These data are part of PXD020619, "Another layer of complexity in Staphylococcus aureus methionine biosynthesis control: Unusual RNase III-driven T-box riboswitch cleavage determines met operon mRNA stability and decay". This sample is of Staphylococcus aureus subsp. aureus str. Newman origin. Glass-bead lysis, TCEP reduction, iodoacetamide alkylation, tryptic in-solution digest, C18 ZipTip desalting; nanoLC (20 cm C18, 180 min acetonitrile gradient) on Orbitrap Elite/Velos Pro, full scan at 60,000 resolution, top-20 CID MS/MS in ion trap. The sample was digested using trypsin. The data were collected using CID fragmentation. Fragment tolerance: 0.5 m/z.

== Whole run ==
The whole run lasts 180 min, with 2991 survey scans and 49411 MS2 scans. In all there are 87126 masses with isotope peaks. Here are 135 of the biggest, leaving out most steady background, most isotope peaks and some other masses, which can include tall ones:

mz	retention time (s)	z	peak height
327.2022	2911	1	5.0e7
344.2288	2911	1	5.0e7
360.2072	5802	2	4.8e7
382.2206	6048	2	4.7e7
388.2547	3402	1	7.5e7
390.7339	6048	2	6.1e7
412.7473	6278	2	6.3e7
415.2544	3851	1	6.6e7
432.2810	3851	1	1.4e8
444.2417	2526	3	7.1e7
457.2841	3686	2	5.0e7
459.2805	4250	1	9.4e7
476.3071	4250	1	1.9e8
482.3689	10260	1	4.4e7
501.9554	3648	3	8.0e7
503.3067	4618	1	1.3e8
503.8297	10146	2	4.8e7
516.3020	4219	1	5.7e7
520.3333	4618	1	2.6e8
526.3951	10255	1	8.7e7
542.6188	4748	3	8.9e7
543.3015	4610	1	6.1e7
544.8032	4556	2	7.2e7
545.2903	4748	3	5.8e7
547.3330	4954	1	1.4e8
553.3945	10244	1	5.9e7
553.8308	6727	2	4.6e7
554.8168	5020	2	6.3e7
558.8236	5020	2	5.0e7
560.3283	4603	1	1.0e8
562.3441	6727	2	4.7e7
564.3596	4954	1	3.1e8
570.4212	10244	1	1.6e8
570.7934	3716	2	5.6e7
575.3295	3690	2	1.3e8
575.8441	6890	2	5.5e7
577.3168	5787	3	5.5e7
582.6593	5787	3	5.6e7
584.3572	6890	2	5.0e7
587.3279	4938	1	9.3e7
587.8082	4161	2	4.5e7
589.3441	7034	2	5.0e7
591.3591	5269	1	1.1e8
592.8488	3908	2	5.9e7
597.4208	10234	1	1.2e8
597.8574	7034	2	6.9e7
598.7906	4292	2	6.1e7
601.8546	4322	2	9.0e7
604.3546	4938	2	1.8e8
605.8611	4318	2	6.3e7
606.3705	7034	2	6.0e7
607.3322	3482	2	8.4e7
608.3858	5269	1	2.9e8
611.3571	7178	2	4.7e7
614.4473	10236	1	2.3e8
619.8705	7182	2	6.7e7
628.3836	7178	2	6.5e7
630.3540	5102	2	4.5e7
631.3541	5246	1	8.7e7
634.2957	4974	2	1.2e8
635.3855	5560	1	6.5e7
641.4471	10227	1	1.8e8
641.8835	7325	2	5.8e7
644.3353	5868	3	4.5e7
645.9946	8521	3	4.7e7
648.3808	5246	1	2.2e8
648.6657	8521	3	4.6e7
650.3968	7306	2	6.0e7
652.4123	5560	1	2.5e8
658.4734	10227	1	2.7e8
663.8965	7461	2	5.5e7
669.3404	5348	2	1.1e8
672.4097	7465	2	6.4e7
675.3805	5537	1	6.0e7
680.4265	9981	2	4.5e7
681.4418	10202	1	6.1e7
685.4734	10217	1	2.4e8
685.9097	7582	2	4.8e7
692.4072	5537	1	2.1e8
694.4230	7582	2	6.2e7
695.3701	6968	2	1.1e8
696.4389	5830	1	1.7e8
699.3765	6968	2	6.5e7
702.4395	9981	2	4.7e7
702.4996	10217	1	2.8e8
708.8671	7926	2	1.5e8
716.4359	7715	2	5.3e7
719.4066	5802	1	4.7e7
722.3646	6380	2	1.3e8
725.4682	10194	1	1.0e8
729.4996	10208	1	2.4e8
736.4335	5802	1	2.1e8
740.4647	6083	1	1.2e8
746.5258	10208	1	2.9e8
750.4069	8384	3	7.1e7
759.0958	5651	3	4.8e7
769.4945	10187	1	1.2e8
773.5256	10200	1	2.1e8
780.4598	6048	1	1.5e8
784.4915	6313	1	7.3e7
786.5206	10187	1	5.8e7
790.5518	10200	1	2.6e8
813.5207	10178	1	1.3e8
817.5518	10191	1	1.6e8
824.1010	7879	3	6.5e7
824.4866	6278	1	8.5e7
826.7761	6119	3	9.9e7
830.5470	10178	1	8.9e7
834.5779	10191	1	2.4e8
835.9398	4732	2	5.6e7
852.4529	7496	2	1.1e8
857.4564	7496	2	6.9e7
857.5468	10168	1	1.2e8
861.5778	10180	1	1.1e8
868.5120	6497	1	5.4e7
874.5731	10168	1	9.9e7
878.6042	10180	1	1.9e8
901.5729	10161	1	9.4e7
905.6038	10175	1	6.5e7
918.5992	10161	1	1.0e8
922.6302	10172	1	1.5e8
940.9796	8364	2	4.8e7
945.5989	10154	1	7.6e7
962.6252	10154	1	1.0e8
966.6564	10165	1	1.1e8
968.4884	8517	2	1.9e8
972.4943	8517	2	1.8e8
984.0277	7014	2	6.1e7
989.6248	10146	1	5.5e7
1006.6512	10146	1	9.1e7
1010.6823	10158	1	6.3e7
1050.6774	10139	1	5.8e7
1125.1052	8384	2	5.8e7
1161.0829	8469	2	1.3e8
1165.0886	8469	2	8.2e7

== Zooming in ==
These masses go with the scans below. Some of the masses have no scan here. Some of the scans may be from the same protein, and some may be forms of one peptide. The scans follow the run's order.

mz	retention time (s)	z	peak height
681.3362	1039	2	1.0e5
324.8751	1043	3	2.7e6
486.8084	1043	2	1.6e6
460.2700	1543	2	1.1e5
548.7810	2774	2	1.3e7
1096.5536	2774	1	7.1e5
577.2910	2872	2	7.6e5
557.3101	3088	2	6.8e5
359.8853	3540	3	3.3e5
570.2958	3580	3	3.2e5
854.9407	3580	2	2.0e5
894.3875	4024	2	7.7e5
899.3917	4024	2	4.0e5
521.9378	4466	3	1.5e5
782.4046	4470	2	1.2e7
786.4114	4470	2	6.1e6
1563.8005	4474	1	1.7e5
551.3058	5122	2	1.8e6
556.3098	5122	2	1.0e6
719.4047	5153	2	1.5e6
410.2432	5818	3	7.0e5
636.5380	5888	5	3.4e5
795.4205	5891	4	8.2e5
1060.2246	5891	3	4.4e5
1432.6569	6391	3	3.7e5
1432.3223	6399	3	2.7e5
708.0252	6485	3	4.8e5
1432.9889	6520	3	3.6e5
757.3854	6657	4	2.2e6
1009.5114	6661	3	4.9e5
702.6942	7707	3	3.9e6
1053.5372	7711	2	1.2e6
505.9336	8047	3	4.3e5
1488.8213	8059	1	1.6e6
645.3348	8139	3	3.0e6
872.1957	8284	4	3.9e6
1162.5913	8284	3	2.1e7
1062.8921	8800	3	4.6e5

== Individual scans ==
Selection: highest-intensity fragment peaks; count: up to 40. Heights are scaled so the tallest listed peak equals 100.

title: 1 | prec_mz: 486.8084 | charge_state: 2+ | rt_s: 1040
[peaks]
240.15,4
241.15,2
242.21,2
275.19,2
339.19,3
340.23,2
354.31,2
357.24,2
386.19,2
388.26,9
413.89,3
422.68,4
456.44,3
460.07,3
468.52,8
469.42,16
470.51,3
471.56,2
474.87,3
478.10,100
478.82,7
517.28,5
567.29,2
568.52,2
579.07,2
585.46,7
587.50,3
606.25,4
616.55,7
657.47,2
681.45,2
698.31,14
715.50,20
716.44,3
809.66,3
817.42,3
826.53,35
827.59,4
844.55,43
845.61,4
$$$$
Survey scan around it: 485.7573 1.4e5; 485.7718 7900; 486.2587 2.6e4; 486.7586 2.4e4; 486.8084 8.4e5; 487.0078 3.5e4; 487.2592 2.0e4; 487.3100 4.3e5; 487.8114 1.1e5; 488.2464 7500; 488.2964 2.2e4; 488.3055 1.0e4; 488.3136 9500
Candidate peptides: {"KEVVELKK": "very strong"}
Protein: Small ribosomal subunit protein uS2 (rpsB, A6QGF6)
Peaks accounted for: b2-H2O (240.15), y2 (275.19), b3-H2O (339.19), b3 (357.24), y3 (388.26), b4 (456.44), parent-H2O++ (478.10), y4 (517.28), b5-H2O (567.29), b5 (585.46), y5 (616.55), b6-NH3 (681.45), b6 (698.31), y6 (715.50), y6 M+1 (716.44), b7 (826.53), y7 (844.55), y7 M+1 (845.61)

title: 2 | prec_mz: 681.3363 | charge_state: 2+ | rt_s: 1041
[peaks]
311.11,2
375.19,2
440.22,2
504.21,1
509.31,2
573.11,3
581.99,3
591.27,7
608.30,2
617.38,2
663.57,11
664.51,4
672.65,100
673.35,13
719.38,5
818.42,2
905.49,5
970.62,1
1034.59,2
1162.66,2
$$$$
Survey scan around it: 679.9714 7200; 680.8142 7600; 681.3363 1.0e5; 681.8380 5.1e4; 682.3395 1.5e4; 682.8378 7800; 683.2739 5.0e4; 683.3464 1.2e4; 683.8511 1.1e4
Candidate peptides: {"QAQESVKSEAER": "very strong"}
Protein: Small ribosomal subunit protein uS2 (rpsB, A6QGF6)
Peaks accounted for: b3-NH3 (311.11), y3 (375.19), b4-NH3 (440.22), y4 (504.21), y10++ (581.99), y5 (591.27), parent-H2O++ (672.65), y6 (719.38), y8 (905.49)

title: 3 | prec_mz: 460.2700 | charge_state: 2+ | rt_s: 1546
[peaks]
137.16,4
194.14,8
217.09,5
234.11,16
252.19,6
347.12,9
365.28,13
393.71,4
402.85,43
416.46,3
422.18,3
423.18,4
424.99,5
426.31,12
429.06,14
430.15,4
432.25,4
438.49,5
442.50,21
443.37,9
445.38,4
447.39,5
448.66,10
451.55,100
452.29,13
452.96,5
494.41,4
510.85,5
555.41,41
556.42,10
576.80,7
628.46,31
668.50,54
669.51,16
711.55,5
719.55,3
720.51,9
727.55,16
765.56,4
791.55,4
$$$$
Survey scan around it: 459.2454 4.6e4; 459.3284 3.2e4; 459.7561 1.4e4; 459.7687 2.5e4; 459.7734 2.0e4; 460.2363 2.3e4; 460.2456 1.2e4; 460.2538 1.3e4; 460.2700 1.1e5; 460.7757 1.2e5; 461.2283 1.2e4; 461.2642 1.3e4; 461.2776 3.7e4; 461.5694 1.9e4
Candidate peptides: {"DK(+8.01)IEQLR(+10.01)": "very strong"}
Protein: ATP synthase subunit delta (atpH, A6QIV0)
Peaks accounted for: b2-H2O (234.11), b2 (252.19), b3-H2O (347.12), b3 (365.28), y6++ (402.85), y3 (426.31), parent-H2O++ (451.55), b4 (494.41), y4 (555.41), y4 M+1 (556.42), y5 (668.50), y5 M+1 (669.51)

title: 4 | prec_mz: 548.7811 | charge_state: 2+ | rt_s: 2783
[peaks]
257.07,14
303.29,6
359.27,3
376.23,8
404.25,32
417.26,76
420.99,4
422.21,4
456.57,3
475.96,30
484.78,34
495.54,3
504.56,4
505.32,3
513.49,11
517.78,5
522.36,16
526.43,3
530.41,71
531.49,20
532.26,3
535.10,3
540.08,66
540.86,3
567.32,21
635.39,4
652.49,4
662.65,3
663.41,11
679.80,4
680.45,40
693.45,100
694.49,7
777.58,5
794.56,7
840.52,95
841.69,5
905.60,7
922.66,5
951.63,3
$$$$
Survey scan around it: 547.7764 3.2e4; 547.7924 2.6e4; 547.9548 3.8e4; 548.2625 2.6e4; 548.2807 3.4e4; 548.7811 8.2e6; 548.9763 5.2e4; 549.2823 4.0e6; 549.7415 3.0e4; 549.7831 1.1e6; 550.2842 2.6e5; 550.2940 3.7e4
Candidate peptides: {"AGQFYINQR": "very strong"}
Protein: Small ribosomal subunit protein uS2 (rpsB, A6QGF6)
Peaks accounted for: b3 (257.07), y2 (303.29), a4 (376.23), b4 (404.25), y3 (417.26), y6++ (420.99), y7++ (484.78), y8++ (513.49), y4 (530.41), y4 M+1 (531.49), parent-H2O++ (540.08), b5 (567.32), a6 (652.49), b6-NH3 (663.41), b6 (680.45), y5 (693.45), y5 M+1 (694.49), b7-NH3 (777.58), b7 (794.56), y6 (840.52), y6 M+1 (841.69), b8-NH3 (905.60), b8 (922.66), y7-NH3 (951.63)

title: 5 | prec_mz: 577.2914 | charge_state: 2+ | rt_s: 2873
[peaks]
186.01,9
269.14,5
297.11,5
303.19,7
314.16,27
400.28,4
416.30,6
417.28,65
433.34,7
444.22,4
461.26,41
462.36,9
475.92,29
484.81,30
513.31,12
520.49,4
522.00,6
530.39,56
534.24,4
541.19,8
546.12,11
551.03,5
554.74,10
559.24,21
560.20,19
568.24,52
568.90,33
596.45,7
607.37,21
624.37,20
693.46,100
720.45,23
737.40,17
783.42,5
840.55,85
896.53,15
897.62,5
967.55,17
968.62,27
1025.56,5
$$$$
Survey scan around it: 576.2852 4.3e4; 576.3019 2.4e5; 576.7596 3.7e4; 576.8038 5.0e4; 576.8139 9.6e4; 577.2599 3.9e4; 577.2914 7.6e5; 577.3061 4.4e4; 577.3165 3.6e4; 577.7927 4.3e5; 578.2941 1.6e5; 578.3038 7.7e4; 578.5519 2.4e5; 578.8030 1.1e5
Relative to scan 4, this peptide measures about 57.02 Da heavier. Recurring here: that scan's y2, y3, y4, y5, y6 and y7++. Moved by the same mass: scan 4's b3 to 314.16, b4 to 461.26, b5 to 624.37, b6 to 737.40.
Candidate peptides: {"(+57.02)-AGQFYINQR": "strong"}
Protein: Small ribosomal subunit protein uS2 (rpsB, A6QGF6)
Peaks accounted for: b2 (186.01), b3-NH3 (297.11), y2 (303.19), b3 (314.16), y3-NH3 (400.28), y3 (417.28), a4 (433.34), b4-NH3 (444.22), b4 (461.26), b4 M+1 (462.36), y7++ (484.81), y4-NH3 or y8++ (513.31), y4 (530.39), parent-H2O++ (568.24), a5 (596.45), b5-NH3 (607.37), b5 (624.37), y5 (693.46), b6-NH3 (720.45), b6 (737.40), y6 (840.55), y7 (968.62), y8 (1025.56)

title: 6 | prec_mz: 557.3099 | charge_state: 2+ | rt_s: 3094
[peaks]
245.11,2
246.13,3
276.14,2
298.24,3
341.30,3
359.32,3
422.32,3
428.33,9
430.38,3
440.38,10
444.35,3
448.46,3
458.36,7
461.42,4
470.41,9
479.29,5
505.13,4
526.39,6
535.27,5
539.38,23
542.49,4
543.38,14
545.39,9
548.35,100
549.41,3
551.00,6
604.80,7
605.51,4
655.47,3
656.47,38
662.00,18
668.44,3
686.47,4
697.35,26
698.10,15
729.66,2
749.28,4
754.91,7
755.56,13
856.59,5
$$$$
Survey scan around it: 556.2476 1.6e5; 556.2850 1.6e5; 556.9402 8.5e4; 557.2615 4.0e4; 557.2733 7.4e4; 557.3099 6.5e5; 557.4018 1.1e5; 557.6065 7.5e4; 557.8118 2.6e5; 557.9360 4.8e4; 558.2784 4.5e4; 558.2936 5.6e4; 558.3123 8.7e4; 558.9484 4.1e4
Candidate peptides: {"VGTTVLDGSVR(+10.01)": "very strong"}
Protein: ATP synthase subunit delta (atpH, A6QIV0)
Peaks accounted for: b4-H2O (341.30), b4 (359.32), y4 (428.33), a5 (430.38), b5-H2O (440.38), b5 (458.36), y9-H2O++ (470.41), y5-NH3 (526.39), y5 (543.38), parent-H2O++ (548.35), y6 (656.47), b7-H2O (668.44), b7 (686.47), y7 (755.56), y8 (856.59)

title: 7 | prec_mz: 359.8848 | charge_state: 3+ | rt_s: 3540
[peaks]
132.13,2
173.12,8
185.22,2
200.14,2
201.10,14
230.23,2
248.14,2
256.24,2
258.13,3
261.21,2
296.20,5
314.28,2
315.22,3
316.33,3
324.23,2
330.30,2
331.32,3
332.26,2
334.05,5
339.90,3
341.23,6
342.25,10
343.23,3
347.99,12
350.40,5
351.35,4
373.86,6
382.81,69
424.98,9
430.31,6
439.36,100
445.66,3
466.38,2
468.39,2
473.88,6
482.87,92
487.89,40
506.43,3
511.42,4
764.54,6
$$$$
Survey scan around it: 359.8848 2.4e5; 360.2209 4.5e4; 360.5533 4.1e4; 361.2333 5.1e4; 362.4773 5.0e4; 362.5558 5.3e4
Candidate peptides: {"LSLPGVNIHK": "very strong"}
Protein: Ferric uptake regulation protein (fur, P0C1Q1)
Peaks accounted for: a2 (173.12), b2 (201.10), b3-H2O (296.20), b3 (314.28), b7++ (341.23), y7++ (382.81), y8++ (439.36), b5 (468.39), y9++ (482.87), y4 (511.42), y7 (764.54)

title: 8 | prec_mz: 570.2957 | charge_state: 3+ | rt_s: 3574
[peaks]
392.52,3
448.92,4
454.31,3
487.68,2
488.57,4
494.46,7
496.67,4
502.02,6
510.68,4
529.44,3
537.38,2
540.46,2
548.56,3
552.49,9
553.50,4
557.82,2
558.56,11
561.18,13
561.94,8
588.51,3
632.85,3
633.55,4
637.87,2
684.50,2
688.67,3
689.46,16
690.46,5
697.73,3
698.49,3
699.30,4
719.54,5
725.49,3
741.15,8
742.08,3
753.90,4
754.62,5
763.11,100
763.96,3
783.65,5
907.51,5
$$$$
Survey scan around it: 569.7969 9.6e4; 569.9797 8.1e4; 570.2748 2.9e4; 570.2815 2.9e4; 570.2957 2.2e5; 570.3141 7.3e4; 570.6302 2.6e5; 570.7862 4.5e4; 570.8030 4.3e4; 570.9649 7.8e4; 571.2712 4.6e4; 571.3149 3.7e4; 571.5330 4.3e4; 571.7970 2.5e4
Candidate peptides: {"AISYDKNDITQEAIK": "very strong"}
Protein: Uncharacterized protein (NWMN_1374, A0A0H3KCT4)
Peaks accounted for: b10-H2O++ (552.49), b10++ (561.18), y11++ (637.87), y6 (689.46), y6 M+1 (690.46), y12++ (719.54), y13++ (763.11), b8 (907.51)

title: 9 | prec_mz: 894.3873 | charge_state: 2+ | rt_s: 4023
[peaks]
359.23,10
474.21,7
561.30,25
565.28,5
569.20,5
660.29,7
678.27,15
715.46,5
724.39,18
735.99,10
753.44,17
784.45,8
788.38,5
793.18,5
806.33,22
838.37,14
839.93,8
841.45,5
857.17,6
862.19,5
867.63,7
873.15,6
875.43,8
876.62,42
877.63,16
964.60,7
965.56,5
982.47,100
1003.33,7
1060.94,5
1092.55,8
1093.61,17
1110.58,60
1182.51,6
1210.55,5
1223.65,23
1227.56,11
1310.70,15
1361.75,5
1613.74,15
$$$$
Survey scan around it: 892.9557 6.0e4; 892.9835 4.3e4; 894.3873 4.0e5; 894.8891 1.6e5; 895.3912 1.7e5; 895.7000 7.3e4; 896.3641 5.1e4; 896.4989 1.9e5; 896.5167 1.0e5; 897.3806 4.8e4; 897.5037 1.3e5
Candidate peptides: {"MADC(+57.02)SLQSGNYSDAIR": "very strong"}
Protein: Uncharacterized protein (NWMN_1374, A0A0H3KCT4)
Peaks accounted for: y3 (359.23), y4 (474.21), y5 (561.30), b5 (565.28), b6-H2O (660.29), b6 (678.27), y6 (724.39), y13++ (735.99), y14-H2O++ (784.45), b7-H2O (788.38), b7 (806.33), y7 (838.37), b8-H2O (875.43), y9-H2O (964.60), y9-H2O M+1 (965.56), y9 (982.47), y10-H2O (1092.55), y10 (1110.58), b11-NH3 (1210.55), y11 (1223.65), b11 (1227.56), y12 (1310.70), b15 (1613.74)

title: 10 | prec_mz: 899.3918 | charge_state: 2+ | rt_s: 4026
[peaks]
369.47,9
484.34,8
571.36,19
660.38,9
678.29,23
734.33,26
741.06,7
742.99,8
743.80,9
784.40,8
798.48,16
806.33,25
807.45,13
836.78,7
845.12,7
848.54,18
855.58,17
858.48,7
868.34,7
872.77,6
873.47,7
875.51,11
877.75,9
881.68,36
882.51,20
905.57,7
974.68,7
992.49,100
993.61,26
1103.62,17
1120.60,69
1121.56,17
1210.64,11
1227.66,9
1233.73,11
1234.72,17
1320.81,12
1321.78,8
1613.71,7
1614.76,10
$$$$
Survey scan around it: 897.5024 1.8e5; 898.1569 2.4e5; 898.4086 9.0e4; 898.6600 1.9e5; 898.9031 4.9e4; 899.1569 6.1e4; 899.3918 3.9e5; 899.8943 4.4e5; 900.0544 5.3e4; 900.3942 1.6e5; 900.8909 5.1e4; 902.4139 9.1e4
Compared with scan 9, the neutral mass is about 10.01 Da heavier. The peaks in common include scan 9's b6, b7, b11 and b15. Moved by the same mass: that scan's y3 to 369.47, y4 to 484.34, y5 to 571.36, y6 to 734.33, y7 to 848.54.
Candidate peptides: {"MADC(+57.02)SLQSGNYSDAIR(+10.01)": "very strong"}
Protein: Uncharacterized protein (NWMN_1374, A0A0H3KCT4)
Peaks accounted for: y3 (369.47), y4 (484.34), y5 (571.36), b6-H2O (660.38), b6 (678.29), y6 (734.33), y13++ (741.06), y14++ (798.48), b7 (806.33), b7 M+1 (807.45), y7 (848.54), b8-H2O (875.51), y8 (905.57), y9-H2O (974.68), y9 (992.49), y9 M+1 (993.61), y10-NH3 (1103.62), y10 (1120.60), y10 M+1 (1121.56), b11-NH3 (1210.64), b11 (1227.66), y11 (1233.73), y12 (1320.81), y12 M+1 (1321.78), b15 (1613.71)

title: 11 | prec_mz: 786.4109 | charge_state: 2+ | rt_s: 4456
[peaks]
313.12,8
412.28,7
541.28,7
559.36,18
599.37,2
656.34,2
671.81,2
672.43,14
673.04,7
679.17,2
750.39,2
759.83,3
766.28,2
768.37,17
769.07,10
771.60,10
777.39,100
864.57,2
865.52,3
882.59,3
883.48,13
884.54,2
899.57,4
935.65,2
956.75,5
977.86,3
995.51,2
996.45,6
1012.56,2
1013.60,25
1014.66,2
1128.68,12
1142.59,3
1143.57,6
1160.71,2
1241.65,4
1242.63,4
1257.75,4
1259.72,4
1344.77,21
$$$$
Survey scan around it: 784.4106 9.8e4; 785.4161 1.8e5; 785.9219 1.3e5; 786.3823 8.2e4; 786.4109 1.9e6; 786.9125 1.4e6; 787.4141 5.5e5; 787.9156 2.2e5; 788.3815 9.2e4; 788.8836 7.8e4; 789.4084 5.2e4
Candidate peptides: {"QVSEDGGQVLFVGTK(+8.01)": "very strong"}
Protein: Small ribosomal subunit protein uS2 (rpsB, A6QGF6)
Peaks accounted for: y3 (313.12), y4 (412.28), b5-H2O (541.28), y5 or b5 (559.36), b6-NH3 (599.37), b7-NH3 (656.34), y6 (672.43), y13++ (673.04), y7 (771.60), parent-H2O++ (777.39), b9-NH3 (883.48), b9-NH3 M+1 (884.54), y8 (899.57), y9 (956.75), b10-H2O (995.51), b10-NH3 (996.45), y10 (1013.60), y10 M+1 (1014.66), y11 (1128.68), b11-H2O (1142.59), b11-NH3 (1143.57), b11 (1160.71), b12-H2O (1241.65), b12-NH3 (1242.63), y12 (1257.75), b12 (1259.72), y13 (1344.77)

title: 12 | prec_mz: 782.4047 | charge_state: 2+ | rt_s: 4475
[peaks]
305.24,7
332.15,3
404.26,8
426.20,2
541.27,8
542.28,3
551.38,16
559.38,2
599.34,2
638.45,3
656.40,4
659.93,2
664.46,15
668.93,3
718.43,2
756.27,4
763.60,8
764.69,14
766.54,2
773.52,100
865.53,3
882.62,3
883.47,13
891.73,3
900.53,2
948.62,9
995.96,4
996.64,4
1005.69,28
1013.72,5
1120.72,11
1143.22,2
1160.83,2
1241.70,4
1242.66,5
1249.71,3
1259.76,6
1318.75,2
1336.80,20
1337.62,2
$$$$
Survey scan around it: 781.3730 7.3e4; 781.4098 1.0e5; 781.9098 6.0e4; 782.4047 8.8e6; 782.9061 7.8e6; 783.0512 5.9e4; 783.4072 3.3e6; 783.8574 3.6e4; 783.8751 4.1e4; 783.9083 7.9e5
Against scan 11, this peptide measures about 8.01 Da lighter. Recurring here: that scan's b11 and b12. Shifted by that mass: that scan's y3 to 305.24, y4 to 404.26, y6 to 664.46, y7 to 763.60, y8 to 891.73.
Candidate peptides: {"QVSEDGGQVLFVGTK": "very strong"}
Protein: Small ribosomal subunit protein uS2 (rpsB, A6QGF6)
Peaks accounted for: y3 (305.24), y4 (404.26), b4-H2O (426.20), b5-H2O (541.27), y5 (551.38), b5 (559.38), b6-NH3 (599.34), b7-NH3 (656.40), y13-H2O++ (659.93), y6 (664.46), y13++ (668.93), y7 (763.60), parent-H2O++ (773.52), b9-H2O (882.62), b9-NH3 (883.47), y8 (891.73), b9 (900.53), y9 (948.62), b10-NH3 (996.64), y10 (1005.69), b10 (1013.72), y11 (1120.72), b11 (1160.83), b12-H2O (1241.70), b12-NH3 (1242.66), y12 (1249.71), b12 (1259.76), y13-H2O (1318.75), y13 (1336.80), y13 M+1 (1337.62)

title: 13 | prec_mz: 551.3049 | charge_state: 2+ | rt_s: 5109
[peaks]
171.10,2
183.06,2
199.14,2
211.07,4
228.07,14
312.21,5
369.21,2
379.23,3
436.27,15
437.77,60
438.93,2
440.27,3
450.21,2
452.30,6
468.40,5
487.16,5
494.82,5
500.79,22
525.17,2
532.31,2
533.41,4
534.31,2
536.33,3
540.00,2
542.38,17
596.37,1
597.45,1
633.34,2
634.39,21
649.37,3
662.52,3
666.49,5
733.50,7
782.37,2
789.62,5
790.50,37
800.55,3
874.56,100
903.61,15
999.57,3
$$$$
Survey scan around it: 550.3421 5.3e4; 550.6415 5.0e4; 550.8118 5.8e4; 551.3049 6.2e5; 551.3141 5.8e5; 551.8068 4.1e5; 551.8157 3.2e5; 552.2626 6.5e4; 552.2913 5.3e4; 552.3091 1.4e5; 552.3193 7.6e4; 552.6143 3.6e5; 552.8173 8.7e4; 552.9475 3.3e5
Candidate peptides: {"INPDLIGGFR": "very strong"}
Protein: ATP synthase subunit delta (atpH, A6QIV0)
Peaks accounted for: b2-NH3 (211.07), b2 (228.07), y3 (379.23), y4 (436.27), y8++ (437.77), b4 (440.27), y9++ (494.82), y5-NH3 (532.31), b5-NH3 (536.33), parent-H2O++ (542.38), b6-NH3 (649.37), y6 (662.52), b6 (666.49), y8 (874.56)

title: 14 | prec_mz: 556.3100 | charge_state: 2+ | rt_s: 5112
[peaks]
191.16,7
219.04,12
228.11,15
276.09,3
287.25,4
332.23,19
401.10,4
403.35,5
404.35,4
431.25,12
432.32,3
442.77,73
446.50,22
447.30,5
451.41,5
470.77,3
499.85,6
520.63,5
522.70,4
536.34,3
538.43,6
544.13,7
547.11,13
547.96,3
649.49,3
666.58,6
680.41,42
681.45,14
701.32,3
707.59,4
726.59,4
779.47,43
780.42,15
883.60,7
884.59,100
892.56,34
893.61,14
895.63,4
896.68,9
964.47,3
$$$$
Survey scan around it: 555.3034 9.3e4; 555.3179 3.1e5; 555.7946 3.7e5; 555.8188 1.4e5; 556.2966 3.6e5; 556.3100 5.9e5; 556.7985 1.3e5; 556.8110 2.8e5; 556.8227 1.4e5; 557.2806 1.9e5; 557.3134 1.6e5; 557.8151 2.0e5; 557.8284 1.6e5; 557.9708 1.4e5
Candidate peptides: {"INPDLIGGFR(+10.01)": "weak"}
Protein: ATP synthase subunit delta (atpH, A6QIV0), if the peptide is right
Peaks accounted for: b2 (228.11), y2 (332.23), y8++ (442.77), y4 (446.50), y9++ (499.85), b5-NH3 (536.34), parent-H2O++ (547.11), b6-NH3 (649.49), b6 (666.58), y8 (884.59)

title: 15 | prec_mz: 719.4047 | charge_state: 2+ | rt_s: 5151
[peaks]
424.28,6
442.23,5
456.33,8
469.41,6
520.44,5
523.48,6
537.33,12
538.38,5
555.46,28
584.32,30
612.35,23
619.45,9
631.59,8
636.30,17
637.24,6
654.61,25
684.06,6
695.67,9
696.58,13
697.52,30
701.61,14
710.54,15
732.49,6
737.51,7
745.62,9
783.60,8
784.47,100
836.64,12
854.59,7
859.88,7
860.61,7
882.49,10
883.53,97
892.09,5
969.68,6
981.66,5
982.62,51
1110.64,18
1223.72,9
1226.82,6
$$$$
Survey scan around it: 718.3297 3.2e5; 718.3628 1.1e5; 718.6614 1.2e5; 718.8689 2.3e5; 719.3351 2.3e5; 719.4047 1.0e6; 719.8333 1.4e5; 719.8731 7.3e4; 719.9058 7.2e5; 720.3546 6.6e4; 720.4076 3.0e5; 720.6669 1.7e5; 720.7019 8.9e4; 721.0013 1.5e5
Candidate peptides: {"LTLQVVSIDEQGK(+8.01)": "very strong"}
Protein: Uncharacterized protein (NWMN_1746, A0A0H3KHB9)
Peaks accounted for: y8++ (442.23), b4 (456.33), y4 (469.41), b5-H2O (537.33), b5 (555.46), y5 (584.32), y11++ (612.35), y6 (697.52), parent-H2O++ (710.54), y7 (784.47), b8-H2O (836.64), b8 (854.59), y8 (883.53), b9 (969.68), y9 (982.62), y10 (1110.64), y11 (1223.72), b11 (1226.82)

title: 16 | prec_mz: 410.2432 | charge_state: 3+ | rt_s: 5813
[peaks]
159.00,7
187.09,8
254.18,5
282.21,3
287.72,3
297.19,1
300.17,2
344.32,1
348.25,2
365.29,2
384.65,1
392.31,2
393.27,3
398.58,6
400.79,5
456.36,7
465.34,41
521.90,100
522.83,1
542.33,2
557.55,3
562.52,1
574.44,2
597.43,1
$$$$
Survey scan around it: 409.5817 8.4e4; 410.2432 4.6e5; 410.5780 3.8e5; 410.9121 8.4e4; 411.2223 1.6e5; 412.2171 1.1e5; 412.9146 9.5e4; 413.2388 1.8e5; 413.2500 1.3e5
Candidate peptides: {"DAIELIADKIK": "very strong"}
Protein: Uncharacterized protein (NWMN_1746, A0A0H3KHB9)
Peaks accounted for: a2 (159.00), b2 (187.09), b3-H2O (282.21), y5++ (287.72), y7++ (400.79), y8-H2O++ (456.36), y8++ (465.34), y9++ (521.90), b5 (542.33), y10++ (557.55), y5 (574.44)

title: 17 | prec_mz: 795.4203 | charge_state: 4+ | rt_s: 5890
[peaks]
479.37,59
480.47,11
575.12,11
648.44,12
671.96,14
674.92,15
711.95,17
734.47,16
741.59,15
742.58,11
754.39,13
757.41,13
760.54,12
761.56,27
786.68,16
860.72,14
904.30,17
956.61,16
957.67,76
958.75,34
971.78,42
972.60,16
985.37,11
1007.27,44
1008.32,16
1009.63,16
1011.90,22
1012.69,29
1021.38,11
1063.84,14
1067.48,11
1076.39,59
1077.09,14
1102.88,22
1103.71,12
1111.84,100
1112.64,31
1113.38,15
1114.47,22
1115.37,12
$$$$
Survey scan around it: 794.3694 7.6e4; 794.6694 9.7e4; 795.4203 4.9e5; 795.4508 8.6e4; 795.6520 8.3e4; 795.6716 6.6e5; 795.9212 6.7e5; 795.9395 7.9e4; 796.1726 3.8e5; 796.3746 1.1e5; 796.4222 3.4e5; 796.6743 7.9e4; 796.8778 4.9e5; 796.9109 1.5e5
Candidate peptides: {"K(+8.01)QFNNNPTTIAGFHLDTDQAPVLDELK(+8.01)K(+8.01)": "strong"}
Protein: Uncharacterized protein (NWMN_1746, A0A0H3KHB9)
Peaks accounted for: y8++ (479.37), y5 (648.44), y18+++ (671.96), b20+++ (741.59), b6 (754.39), y6 (761.56), y7 or y15-H2O++ (860.72), b16++ (904.30), y8 (957.67), y8 M+1 (958.75), y17++ (971.78), y18++ (1007.27), b18++ (1011.90), y19++ (1063.84), b19++ (1076.39), b20++ (1111.84), y20++ (1114.47)

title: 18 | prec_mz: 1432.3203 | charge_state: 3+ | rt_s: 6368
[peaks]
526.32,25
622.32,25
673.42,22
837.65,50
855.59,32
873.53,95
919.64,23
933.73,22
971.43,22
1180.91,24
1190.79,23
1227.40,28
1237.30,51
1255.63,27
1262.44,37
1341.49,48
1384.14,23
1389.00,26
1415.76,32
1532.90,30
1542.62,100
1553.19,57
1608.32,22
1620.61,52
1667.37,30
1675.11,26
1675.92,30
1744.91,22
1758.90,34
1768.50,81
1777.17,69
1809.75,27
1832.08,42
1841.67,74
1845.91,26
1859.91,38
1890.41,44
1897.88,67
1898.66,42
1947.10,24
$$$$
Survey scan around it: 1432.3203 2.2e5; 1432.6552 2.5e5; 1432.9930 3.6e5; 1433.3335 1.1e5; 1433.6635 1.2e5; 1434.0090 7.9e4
Candidate peptides: {"MADAILEGQQGVSNEEVAAEQNIDLDEK(+8.01)EK(+8.01)SEETEATEE": "weak"}
Protein: Small ribosomal subunit protein uS2 (rpsB, A6QGF6), if the peptide is right
Peaks accounted for: b23-H2O++ (1190.79), y21++ (1227.40), y22++ (1262.44), y38+++ (1389.00), y30-H2O++ or y30-NH3++ (1675.11), y16 (1897.88)

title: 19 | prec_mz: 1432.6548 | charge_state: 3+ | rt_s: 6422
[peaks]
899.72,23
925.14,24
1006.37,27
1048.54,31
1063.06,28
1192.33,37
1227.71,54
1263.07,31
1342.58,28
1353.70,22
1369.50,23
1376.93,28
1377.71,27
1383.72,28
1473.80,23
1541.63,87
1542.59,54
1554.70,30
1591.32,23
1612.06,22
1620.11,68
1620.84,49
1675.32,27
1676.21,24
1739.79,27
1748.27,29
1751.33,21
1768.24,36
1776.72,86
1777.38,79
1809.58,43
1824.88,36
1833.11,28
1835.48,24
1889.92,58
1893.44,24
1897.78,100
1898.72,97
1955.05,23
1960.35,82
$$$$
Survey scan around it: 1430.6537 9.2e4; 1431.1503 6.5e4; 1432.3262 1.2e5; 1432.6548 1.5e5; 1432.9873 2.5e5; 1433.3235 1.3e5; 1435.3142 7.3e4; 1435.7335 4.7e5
Candidate peptides: {"MADAILEGQQGVSDEEVAAEQNIDLDEK(+8.01)EK(+8.01)SEETEATEE": "strong"}
Protein: Small ribosomal subunit protein uS2 (rpsB, A6QGF6) (or a close relative)
Peaks accounted for: y9-H2O or y17++ (1006.37), y18++ (1063.06), y22++ (1263.07), y24++ (1376.93), y13 (1554.70), y29++ (1620.11), y30-H2O++ (1675.32), y31++ (1748.27), y32++ (1776.72), b33++ (1809.58), y16 (1897.78), y16 M+1 (1898.72), b36++ (1960.35)

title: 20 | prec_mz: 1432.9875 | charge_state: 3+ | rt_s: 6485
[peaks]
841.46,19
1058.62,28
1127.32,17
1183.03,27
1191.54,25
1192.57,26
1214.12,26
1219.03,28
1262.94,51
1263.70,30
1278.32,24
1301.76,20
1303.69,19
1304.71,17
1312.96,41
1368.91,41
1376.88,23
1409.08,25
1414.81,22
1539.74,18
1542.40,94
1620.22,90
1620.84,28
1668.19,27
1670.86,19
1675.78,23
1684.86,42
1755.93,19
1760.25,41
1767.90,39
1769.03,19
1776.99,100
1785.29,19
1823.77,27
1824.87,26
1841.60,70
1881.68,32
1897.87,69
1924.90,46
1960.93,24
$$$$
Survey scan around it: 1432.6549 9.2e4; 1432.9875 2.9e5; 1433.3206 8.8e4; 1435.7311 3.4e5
Candidate peptides: {"M(+15.99)ADAILEGQQGVSNEEVAAEQNIDLDEKEKSEETEATEE picked at isotope +2": "weak"}
Protein: Small ribosomal subunit protein uS2 (rpsB, A6QGF6), if the peptide is right
Peaks accounted for: y21++ (1219.03), b25-H2O++ (1312.96), y24++ (1368.91), b31-H2O++ or b16-H2O (1670.86), y30++ (1675.78), y33-H2O++ (1823.77), y16 (1881.68)

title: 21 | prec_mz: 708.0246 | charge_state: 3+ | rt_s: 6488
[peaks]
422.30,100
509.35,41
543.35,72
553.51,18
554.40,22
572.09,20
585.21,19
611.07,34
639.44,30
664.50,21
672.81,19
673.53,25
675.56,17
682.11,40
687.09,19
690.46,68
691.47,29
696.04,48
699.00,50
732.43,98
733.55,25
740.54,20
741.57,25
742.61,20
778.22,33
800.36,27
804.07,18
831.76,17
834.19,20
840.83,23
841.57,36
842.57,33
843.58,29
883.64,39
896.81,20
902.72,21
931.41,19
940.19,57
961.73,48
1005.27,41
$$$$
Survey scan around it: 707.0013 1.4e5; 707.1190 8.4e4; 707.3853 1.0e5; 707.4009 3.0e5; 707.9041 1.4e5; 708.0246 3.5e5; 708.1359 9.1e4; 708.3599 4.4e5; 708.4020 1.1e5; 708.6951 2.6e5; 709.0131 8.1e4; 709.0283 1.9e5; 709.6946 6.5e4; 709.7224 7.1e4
Candidate peptides: {"ISEIEKM(+15.99)EEDGLFEVLPK": "very strong"}
Protein: Small ribosomal subunit protein uS2 (rpsB, A6QGF6)
Peaks accounted for: y9++ (509.35), b9++ (553.51), y5 (585.21), b10++ (611.07), b11++ (639.44), b12++ (696.04), y6 (732.43), y6 M+1 (733.55), b14++ (834.19), y14++ (840.83), b15++ (883.64), y15++ (896.81), y8 (902.72), b16++ (940.19), y16++ (961.73), y17++ (1005.27)

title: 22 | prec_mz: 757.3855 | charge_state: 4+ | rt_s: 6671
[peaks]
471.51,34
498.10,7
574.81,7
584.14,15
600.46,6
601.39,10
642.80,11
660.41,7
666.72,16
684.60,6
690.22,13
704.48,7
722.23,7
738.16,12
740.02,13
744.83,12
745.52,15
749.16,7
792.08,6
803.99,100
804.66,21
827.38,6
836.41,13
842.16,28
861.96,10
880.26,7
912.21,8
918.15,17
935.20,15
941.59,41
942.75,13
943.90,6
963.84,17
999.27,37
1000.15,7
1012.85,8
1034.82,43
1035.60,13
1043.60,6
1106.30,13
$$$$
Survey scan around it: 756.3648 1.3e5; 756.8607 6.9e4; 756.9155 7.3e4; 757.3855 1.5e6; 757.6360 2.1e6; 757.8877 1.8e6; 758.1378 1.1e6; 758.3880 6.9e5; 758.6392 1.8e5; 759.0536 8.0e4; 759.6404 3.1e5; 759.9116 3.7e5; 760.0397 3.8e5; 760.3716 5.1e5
Candidate peptides: {"QFNNNPTTIAGFHLDTDQAPVLDELKK": "very strong"}
Protein: Uncharacterized protein (NWMN_1746, A0A0H3KHB9)
Peaks accounted for: y8++ (471.51), y15+++ (574.81), y17+++ (642.80), y18+++ (666.72), y6 (745.52), y22+++ (803.99), y23+++ (842.16), y25+++ (918.15), y16++ or b17-H2O++ (935.20), y8 (941.59), y8 M+1 (942.75), y17++ (963.84), y18++ (999.27), b19++ (1043.60), y20++ (1106.30)

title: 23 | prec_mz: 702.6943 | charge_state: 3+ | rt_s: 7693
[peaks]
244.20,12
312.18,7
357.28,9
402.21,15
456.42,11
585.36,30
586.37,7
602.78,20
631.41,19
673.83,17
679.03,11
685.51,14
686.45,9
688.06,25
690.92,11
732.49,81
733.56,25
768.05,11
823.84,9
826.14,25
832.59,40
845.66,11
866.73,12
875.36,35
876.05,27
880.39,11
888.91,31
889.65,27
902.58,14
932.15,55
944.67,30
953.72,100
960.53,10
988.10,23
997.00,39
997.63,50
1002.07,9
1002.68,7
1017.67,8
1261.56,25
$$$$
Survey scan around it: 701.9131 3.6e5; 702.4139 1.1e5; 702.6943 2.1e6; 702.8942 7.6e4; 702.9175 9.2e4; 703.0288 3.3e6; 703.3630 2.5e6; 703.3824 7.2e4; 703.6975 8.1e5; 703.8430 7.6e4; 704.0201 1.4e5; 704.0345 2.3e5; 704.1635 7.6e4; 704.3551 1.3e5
Against scan 21, the neutral mass is about 15.99 Da lighter. The peaks in common include that scan's y5, y6 and y8. Moved by the same mass, divided by the ion's charge: scan 21's b10++ to 602.78, b11++ to 631.41, b12++ to 688.06, b14++ to 826.14, b15++ to 875.36.
Candidate peptides: {"ISEIEKMEEDGLFEVLPK": "very strong"}
Protein: Small ribosomal subunit protein uS2 (rpsB, A6QGF6)
Peaks accounted for: y2 (244.20), b3-H2O (312.18), y3 (357.28), y4 (456.42), y5 (585.36), y5 M+1 (586.37), b10++ (602.78), b11++ (631.41), b12-H2O++ (679.03), b12++ (688.06), y6 (732.49), y6 M+1 (733.56), y13++ (768.05), b14++ (826.14), y14++ (832.59), y7 (845.66), b15++ (875.36), y15++ (888.91), y8 (902.58), b16++ (932.15), y16-H2O++ (944.67), y16++ (953.72), b8 (960.53), y17-H2O++ (988.10), y17++ (997.00), y9 (1017.67), b11 (1261.56)

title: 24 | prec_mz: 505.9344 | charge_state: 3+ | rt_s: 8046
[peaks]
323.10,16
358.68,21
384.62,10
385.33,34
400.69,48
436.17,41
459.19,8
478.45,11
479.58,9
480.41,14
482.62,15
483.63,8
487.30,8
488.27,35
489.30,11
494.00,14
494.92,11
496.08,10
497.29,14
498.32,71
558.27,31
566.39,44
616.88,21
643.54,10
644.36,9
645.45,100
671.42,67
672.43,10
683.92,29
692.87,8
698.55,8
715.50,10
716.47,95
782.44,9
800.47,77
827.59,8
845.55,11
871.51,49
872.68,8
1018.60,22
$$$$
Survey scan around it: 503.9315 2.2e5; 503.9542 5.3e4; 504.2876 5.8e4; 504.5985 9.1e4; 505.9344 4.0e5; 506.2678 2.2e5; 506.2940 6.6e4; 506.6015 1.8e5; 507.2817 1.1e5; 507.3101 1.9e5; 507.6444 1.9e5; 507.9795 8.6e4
Candidate peptides: {"VPAFTEAQFKSYK": "weak"}
Protein: FMN-dependent NADPH-azoreductase (G0X02_04375, A0A6G4ISW0), if the peptide is right
Peaks accounted for: b6++ (323.10), b7++ (358.68), y6++ (400.69), y7++ (436.17), b9-H2O++ (487.30), b5-H2O (498.32), b6 (645.45), b7-H2O (698.55), b7 (716.47), y6 (800.47), b8-NH3 (827.59), y7 (871.51), y7 M+1 (872.68)

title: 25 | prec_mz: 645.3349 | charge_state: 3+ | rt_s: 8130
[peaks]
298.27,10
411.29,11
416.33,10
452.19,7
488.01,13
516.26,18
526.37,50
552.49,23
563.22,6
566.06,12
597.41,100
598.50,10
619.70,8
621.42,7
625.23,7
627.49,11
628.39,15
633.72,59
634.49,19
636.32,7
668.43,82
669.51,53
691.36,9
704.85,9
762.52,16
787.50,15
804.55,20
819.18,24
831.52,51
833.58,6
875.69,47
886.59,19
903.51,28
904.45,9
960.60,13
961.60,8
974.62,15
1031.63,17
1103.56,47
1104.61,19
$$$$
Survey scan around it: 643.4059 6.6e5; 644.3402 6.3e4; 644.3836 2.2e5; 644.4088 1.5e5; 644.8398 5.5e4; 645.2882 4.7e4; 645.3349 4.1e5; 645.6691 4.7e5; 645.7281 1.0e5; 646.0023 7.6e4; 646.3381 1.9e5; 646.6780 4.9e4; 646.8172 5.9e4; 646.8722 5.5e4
Candidate peptides: {"VFDNSQLVAEYAADIIR(+10.01)": "very strong"}
Protein: Uncharacterized protein (NWMN_1746, A0A0H3KHB9)
Peaks accounted for: y2 (298.27), y3 (411.29), y7++ (416.33), b8++ (452.19), b9++ (488.01), y9++ (516.26), y4 (526.37), b10++ (552.49), b5 (563.22), y10++ (566.06), y5 (597.41), y5 M+1 (598.50), b11++ (633.72), y6 (668.43), b6 (691.36), b13++ (704.85), b14++ (762.52), b7 (804.55), b15++ (819.18), y7 (831.52), b16++ (875.69), b8 (903.51), b8 M+1 (904.45), y8 (960.60), y8 M+1 (961.60), b9 (974.62), y9 (1031.63), b10 (1103.56), b10 M+1 (1104.61)

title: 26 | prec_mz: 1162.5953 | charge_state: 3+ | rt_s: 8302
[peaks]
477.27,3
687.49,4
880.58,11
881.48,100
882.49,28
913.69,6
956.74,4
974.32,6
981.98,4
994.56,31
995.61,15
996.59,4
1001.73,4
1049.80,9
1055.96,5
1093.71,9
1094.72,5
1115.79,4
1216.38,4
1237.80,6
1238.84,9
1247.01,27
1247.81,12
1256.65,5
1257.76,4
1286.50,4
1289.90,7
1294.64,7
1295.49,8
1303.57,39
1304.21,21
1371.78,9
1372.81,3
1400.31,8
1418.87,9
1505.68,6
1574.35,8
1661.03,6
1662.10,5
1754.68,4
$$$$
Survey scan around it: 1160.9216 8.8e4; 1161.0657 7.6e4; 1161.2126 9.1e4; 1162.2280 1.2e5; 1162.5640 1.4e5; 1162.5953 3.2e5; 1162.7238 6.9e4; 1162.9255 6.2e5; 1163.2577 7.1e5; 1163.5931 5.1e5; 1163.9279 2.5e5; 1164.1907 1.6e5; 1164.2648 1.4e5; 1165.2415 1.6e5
Candidate peptides: {"K(+8.01)LNIPIVGIVDTNC(+57.02)DPDEIDYVIPANDDAIR(+10.01)": "strong"}
Protein: Small ribosomal subunit protein uS2 (rpsB, A6QGF6)
Peaks accounted for: b4 (477.27), b6 (687.49), y8 (881.48), y8 M+1 (882.49), y16++ (913.69), b9 (956.74), y9 (994.56), y9 M+1 (995.61), b18++ (1001.73), b10 (1055.96), y10 (1093.71), y10 M+1 (1094.72), b20++ (1115.79), y21++ (1216.38), b22-H2O++ (1237.80), b22++ (1247.01), b23++ (1303.57), y12 (1371.78), y12 M+1 (1372.81), y25++ (1400.31), b15 (1661.03), b15 M+1 (1662.10)

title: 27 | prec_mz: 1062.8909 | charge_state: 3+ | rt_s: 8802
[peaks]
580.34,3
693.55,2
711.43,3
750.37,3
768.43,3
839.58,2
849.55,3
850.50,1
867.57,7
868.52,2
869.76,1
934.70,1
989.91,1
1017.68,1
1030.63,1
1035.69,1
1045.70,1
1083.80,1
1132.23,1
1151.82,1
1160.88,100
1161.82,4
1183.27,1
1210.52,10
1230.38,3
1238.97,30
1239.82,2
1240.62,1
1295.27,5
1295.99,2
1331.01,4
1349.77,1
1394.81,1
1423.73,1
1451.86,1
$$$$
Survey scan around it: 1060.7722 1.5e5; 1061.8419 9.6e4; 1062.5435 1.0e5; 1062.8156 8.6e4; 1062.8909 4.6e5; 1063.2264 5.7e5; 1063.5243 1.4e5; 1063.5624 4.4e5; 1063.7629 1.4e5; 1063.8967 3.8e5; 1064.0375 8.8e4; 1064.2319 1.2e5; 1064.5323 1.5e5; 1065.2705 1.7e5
Candidate peptides: {"SYFEALGVPAGQVYPIAYEK(+8.01)DAIELIADK(+8.01)": "strong"}
Protein: Uncharacterized protein (NWMN_1746, A0A0H3KHB9)
Peaks accounted for: b5-H2O (580.34), b6 (711.43), b7-H2O (750.37), b7 (768.43), b8-H2O (849.55), b8-H2O M+1 (850.50), b8 (867.57), b8 M+1 (868.52), y21++ (1160.88), y22++ (1210.52), y23++ (1238.97), y24++ (1295.27), y25++ (1331.01)

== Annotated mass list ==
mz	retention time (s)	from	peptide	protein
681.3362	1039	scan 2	QAQESVKSEAER	rpsB
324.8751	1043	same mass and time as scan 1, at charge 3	KEVVELKK	rpsB
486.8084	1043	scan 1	KEVVELKK	rpsB
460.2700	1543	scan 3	DK(+8.01)IEQLR(+10.01)	atpH
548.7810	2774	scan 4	AGQFYINQR	rpsB
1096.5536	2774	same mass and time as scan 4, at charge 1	AGQFYINQR	rpsB
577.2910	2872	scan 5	(+57.02)-AGQFYINQR	rpsB
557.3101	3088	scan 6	VGTTVLDGSVR(+10.01)	atpH
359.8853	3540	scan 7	LSLPGVNIHK	fur
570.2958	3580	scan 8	AISYDKNDITQEAIK	Uncharacterized protein (A0A0H3KCT4)
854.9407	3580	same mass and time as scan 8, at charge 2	AISYDKNDITQEAIK	Uncharacterized protein (A0A0H3KCT4)
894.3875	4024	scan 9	MADC(+57.02)SLQSGNYSDAIR	Uncharacterized protein (A0A0H3KCT4)
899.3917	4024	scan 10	MADC(+57.02)SLQSGNYSDAIR(+10.01)	Uncharacterized protein (A0A0H3KCT4)
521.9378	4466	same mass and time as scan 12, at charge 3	QVSEDGGQVLFVGTK	rpsB
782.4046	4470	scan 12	QVSEDGGQVLFVGTK	rpsB
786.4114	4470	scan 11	QVSEDGGQVLFVGTK(+8.01)	rpsB
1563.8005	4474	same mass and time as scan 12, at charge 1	QVSEDGGQVLFVGTK	rpsB
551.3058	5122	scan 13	INPDLIGGFR	atpH
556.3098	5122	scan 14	INPDLIGGFR(+10.01) (only a guess)	atpH, if the peptide is right
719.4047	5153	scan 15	LTLQVVSIDEQGK(+8.01)	Uncharacterized protein (A0A0H3KHB9)
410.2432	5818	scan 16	DAIELIADKIK	Uncharacterized protein (A0A0H3KHB9)
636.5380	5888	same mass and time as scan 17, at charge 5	K(+8.01)QFNNNPTTIAGFHLDTDQAPVLDELK(+8.01)K(+8.01)	Uncharacterized protein (A0A0H3KHB9)
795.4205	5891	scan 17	K(+8.01)QFNNNPTTIAGFHLDTDQAPVLDELK(+8.01)K(+8.01)	Uncharacterized protein (A0A0H3KHB9)
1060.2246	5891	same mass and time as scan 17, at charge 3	K(+8.01)QFNNNPTTIAGFHLDTDQAPVLDELK(+8.01)K(+8.01)	Uncharacterized protein (A0A0H3KHB9)
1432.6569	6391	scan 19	MADAILEGQQGVSDEEVAAEQNIDLDEK(+8.01)EK(+8.01)SEETEATEE	rpsB (or a close relative)
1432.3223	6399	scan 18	MADAILEGQQGVSNEEVAAEQNIDLDEK(+8.01)EK(+8.01)SEETEATEE (uncertain)	rpsB, if the peptide is right
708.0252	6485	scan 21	ISEIEKM(+15.99)EEDGLFEVLPK	rpsB
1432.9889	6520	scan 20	M(+15.99)ADAILEGQQGVSNEEVAAEQNIDLDEKEKSEETEATEE picked at isotope +2 (uncertain)	rpsB, if the peptide is right
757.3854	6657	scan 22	QFNNNPTTIAGFHLDTDQAPVLDELKK	Uncharacterized protein (A0A0H3KHB9)
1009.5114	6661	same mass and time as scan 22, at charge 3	QFNNNPTTIAGFHLDTDQAPVLDELKK	Uncharacterized protein (A0A0H3KHB9)
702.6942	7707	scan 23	ISEIEKMEEDGLFEVLPK	rpsB
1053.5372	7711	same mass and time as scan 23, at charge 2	ISEIEKMEEDGLFEVLPK	rpsB
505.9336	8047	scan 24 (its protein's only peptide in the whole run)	VPAFTEAQFKSYK (uncertain)	FMN-dependent NADPH-azoreductase (A0A6G4ISW0), if the peptide is right (rests on one peptide)
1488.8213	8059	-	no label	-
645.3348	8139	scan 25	VFDNSQLVAEYAADIIR(+10.01)	Uncharacterized protein (A0A0H3KHB9)
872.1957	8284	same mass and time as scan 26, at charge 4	K(+8.01)LNIPIVGIVDTNC(+57.02)DPDEIDYVIPANDDAIR(+10.01)	rpsB
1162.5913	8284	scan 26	K(+8.01)LNIPIVGIVDTNC(+57.02)DPDEIDYVIPANDDAIR(+10.01)	rpsB
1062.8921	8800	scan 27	SYFEALGVPAGQVYPIAYEK(+8.01)DAIELIADK(+8.01)	Uncharacterized protein (A0A0H3KHB9)

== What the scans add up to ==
- Scans 1, 2, 4, 5, 11, 12, 19, 21, 23 and 26: 7 peptides of Small ribosomal subunit protein uS2 (rpsB, A6QGF6). These scans cover residues 59-73, 75-95, 114-139, 178-208 and 217-255 of its 255 residues. 1 of the peptides could also come from a close relative. Scans 18 and 20 may belong here too.
- Scans 3, 6 and 13: 3 peptides of ATP synthase subunit delta (atpH, A6QIV0). These scans cover residues 38-44, 143-152 and 155-165 of its 179 residues. Scan 14 may belong here too.
- Scans 8, 9 and 10: 2 peptides of Uncharacterized protein (NWMN_1374, A0A0H3KCT4). These scans cover residues 173-188 and 207-221 of its 414 residues.
- Scans 15, 16, 17, 22, 25 and 27: 6 peptides of Uncharacterized protein (NWMN_1746, A0A0H3KHB9). These scans cover residues 7-51, 73-103 and 111-123 of its 199 residues.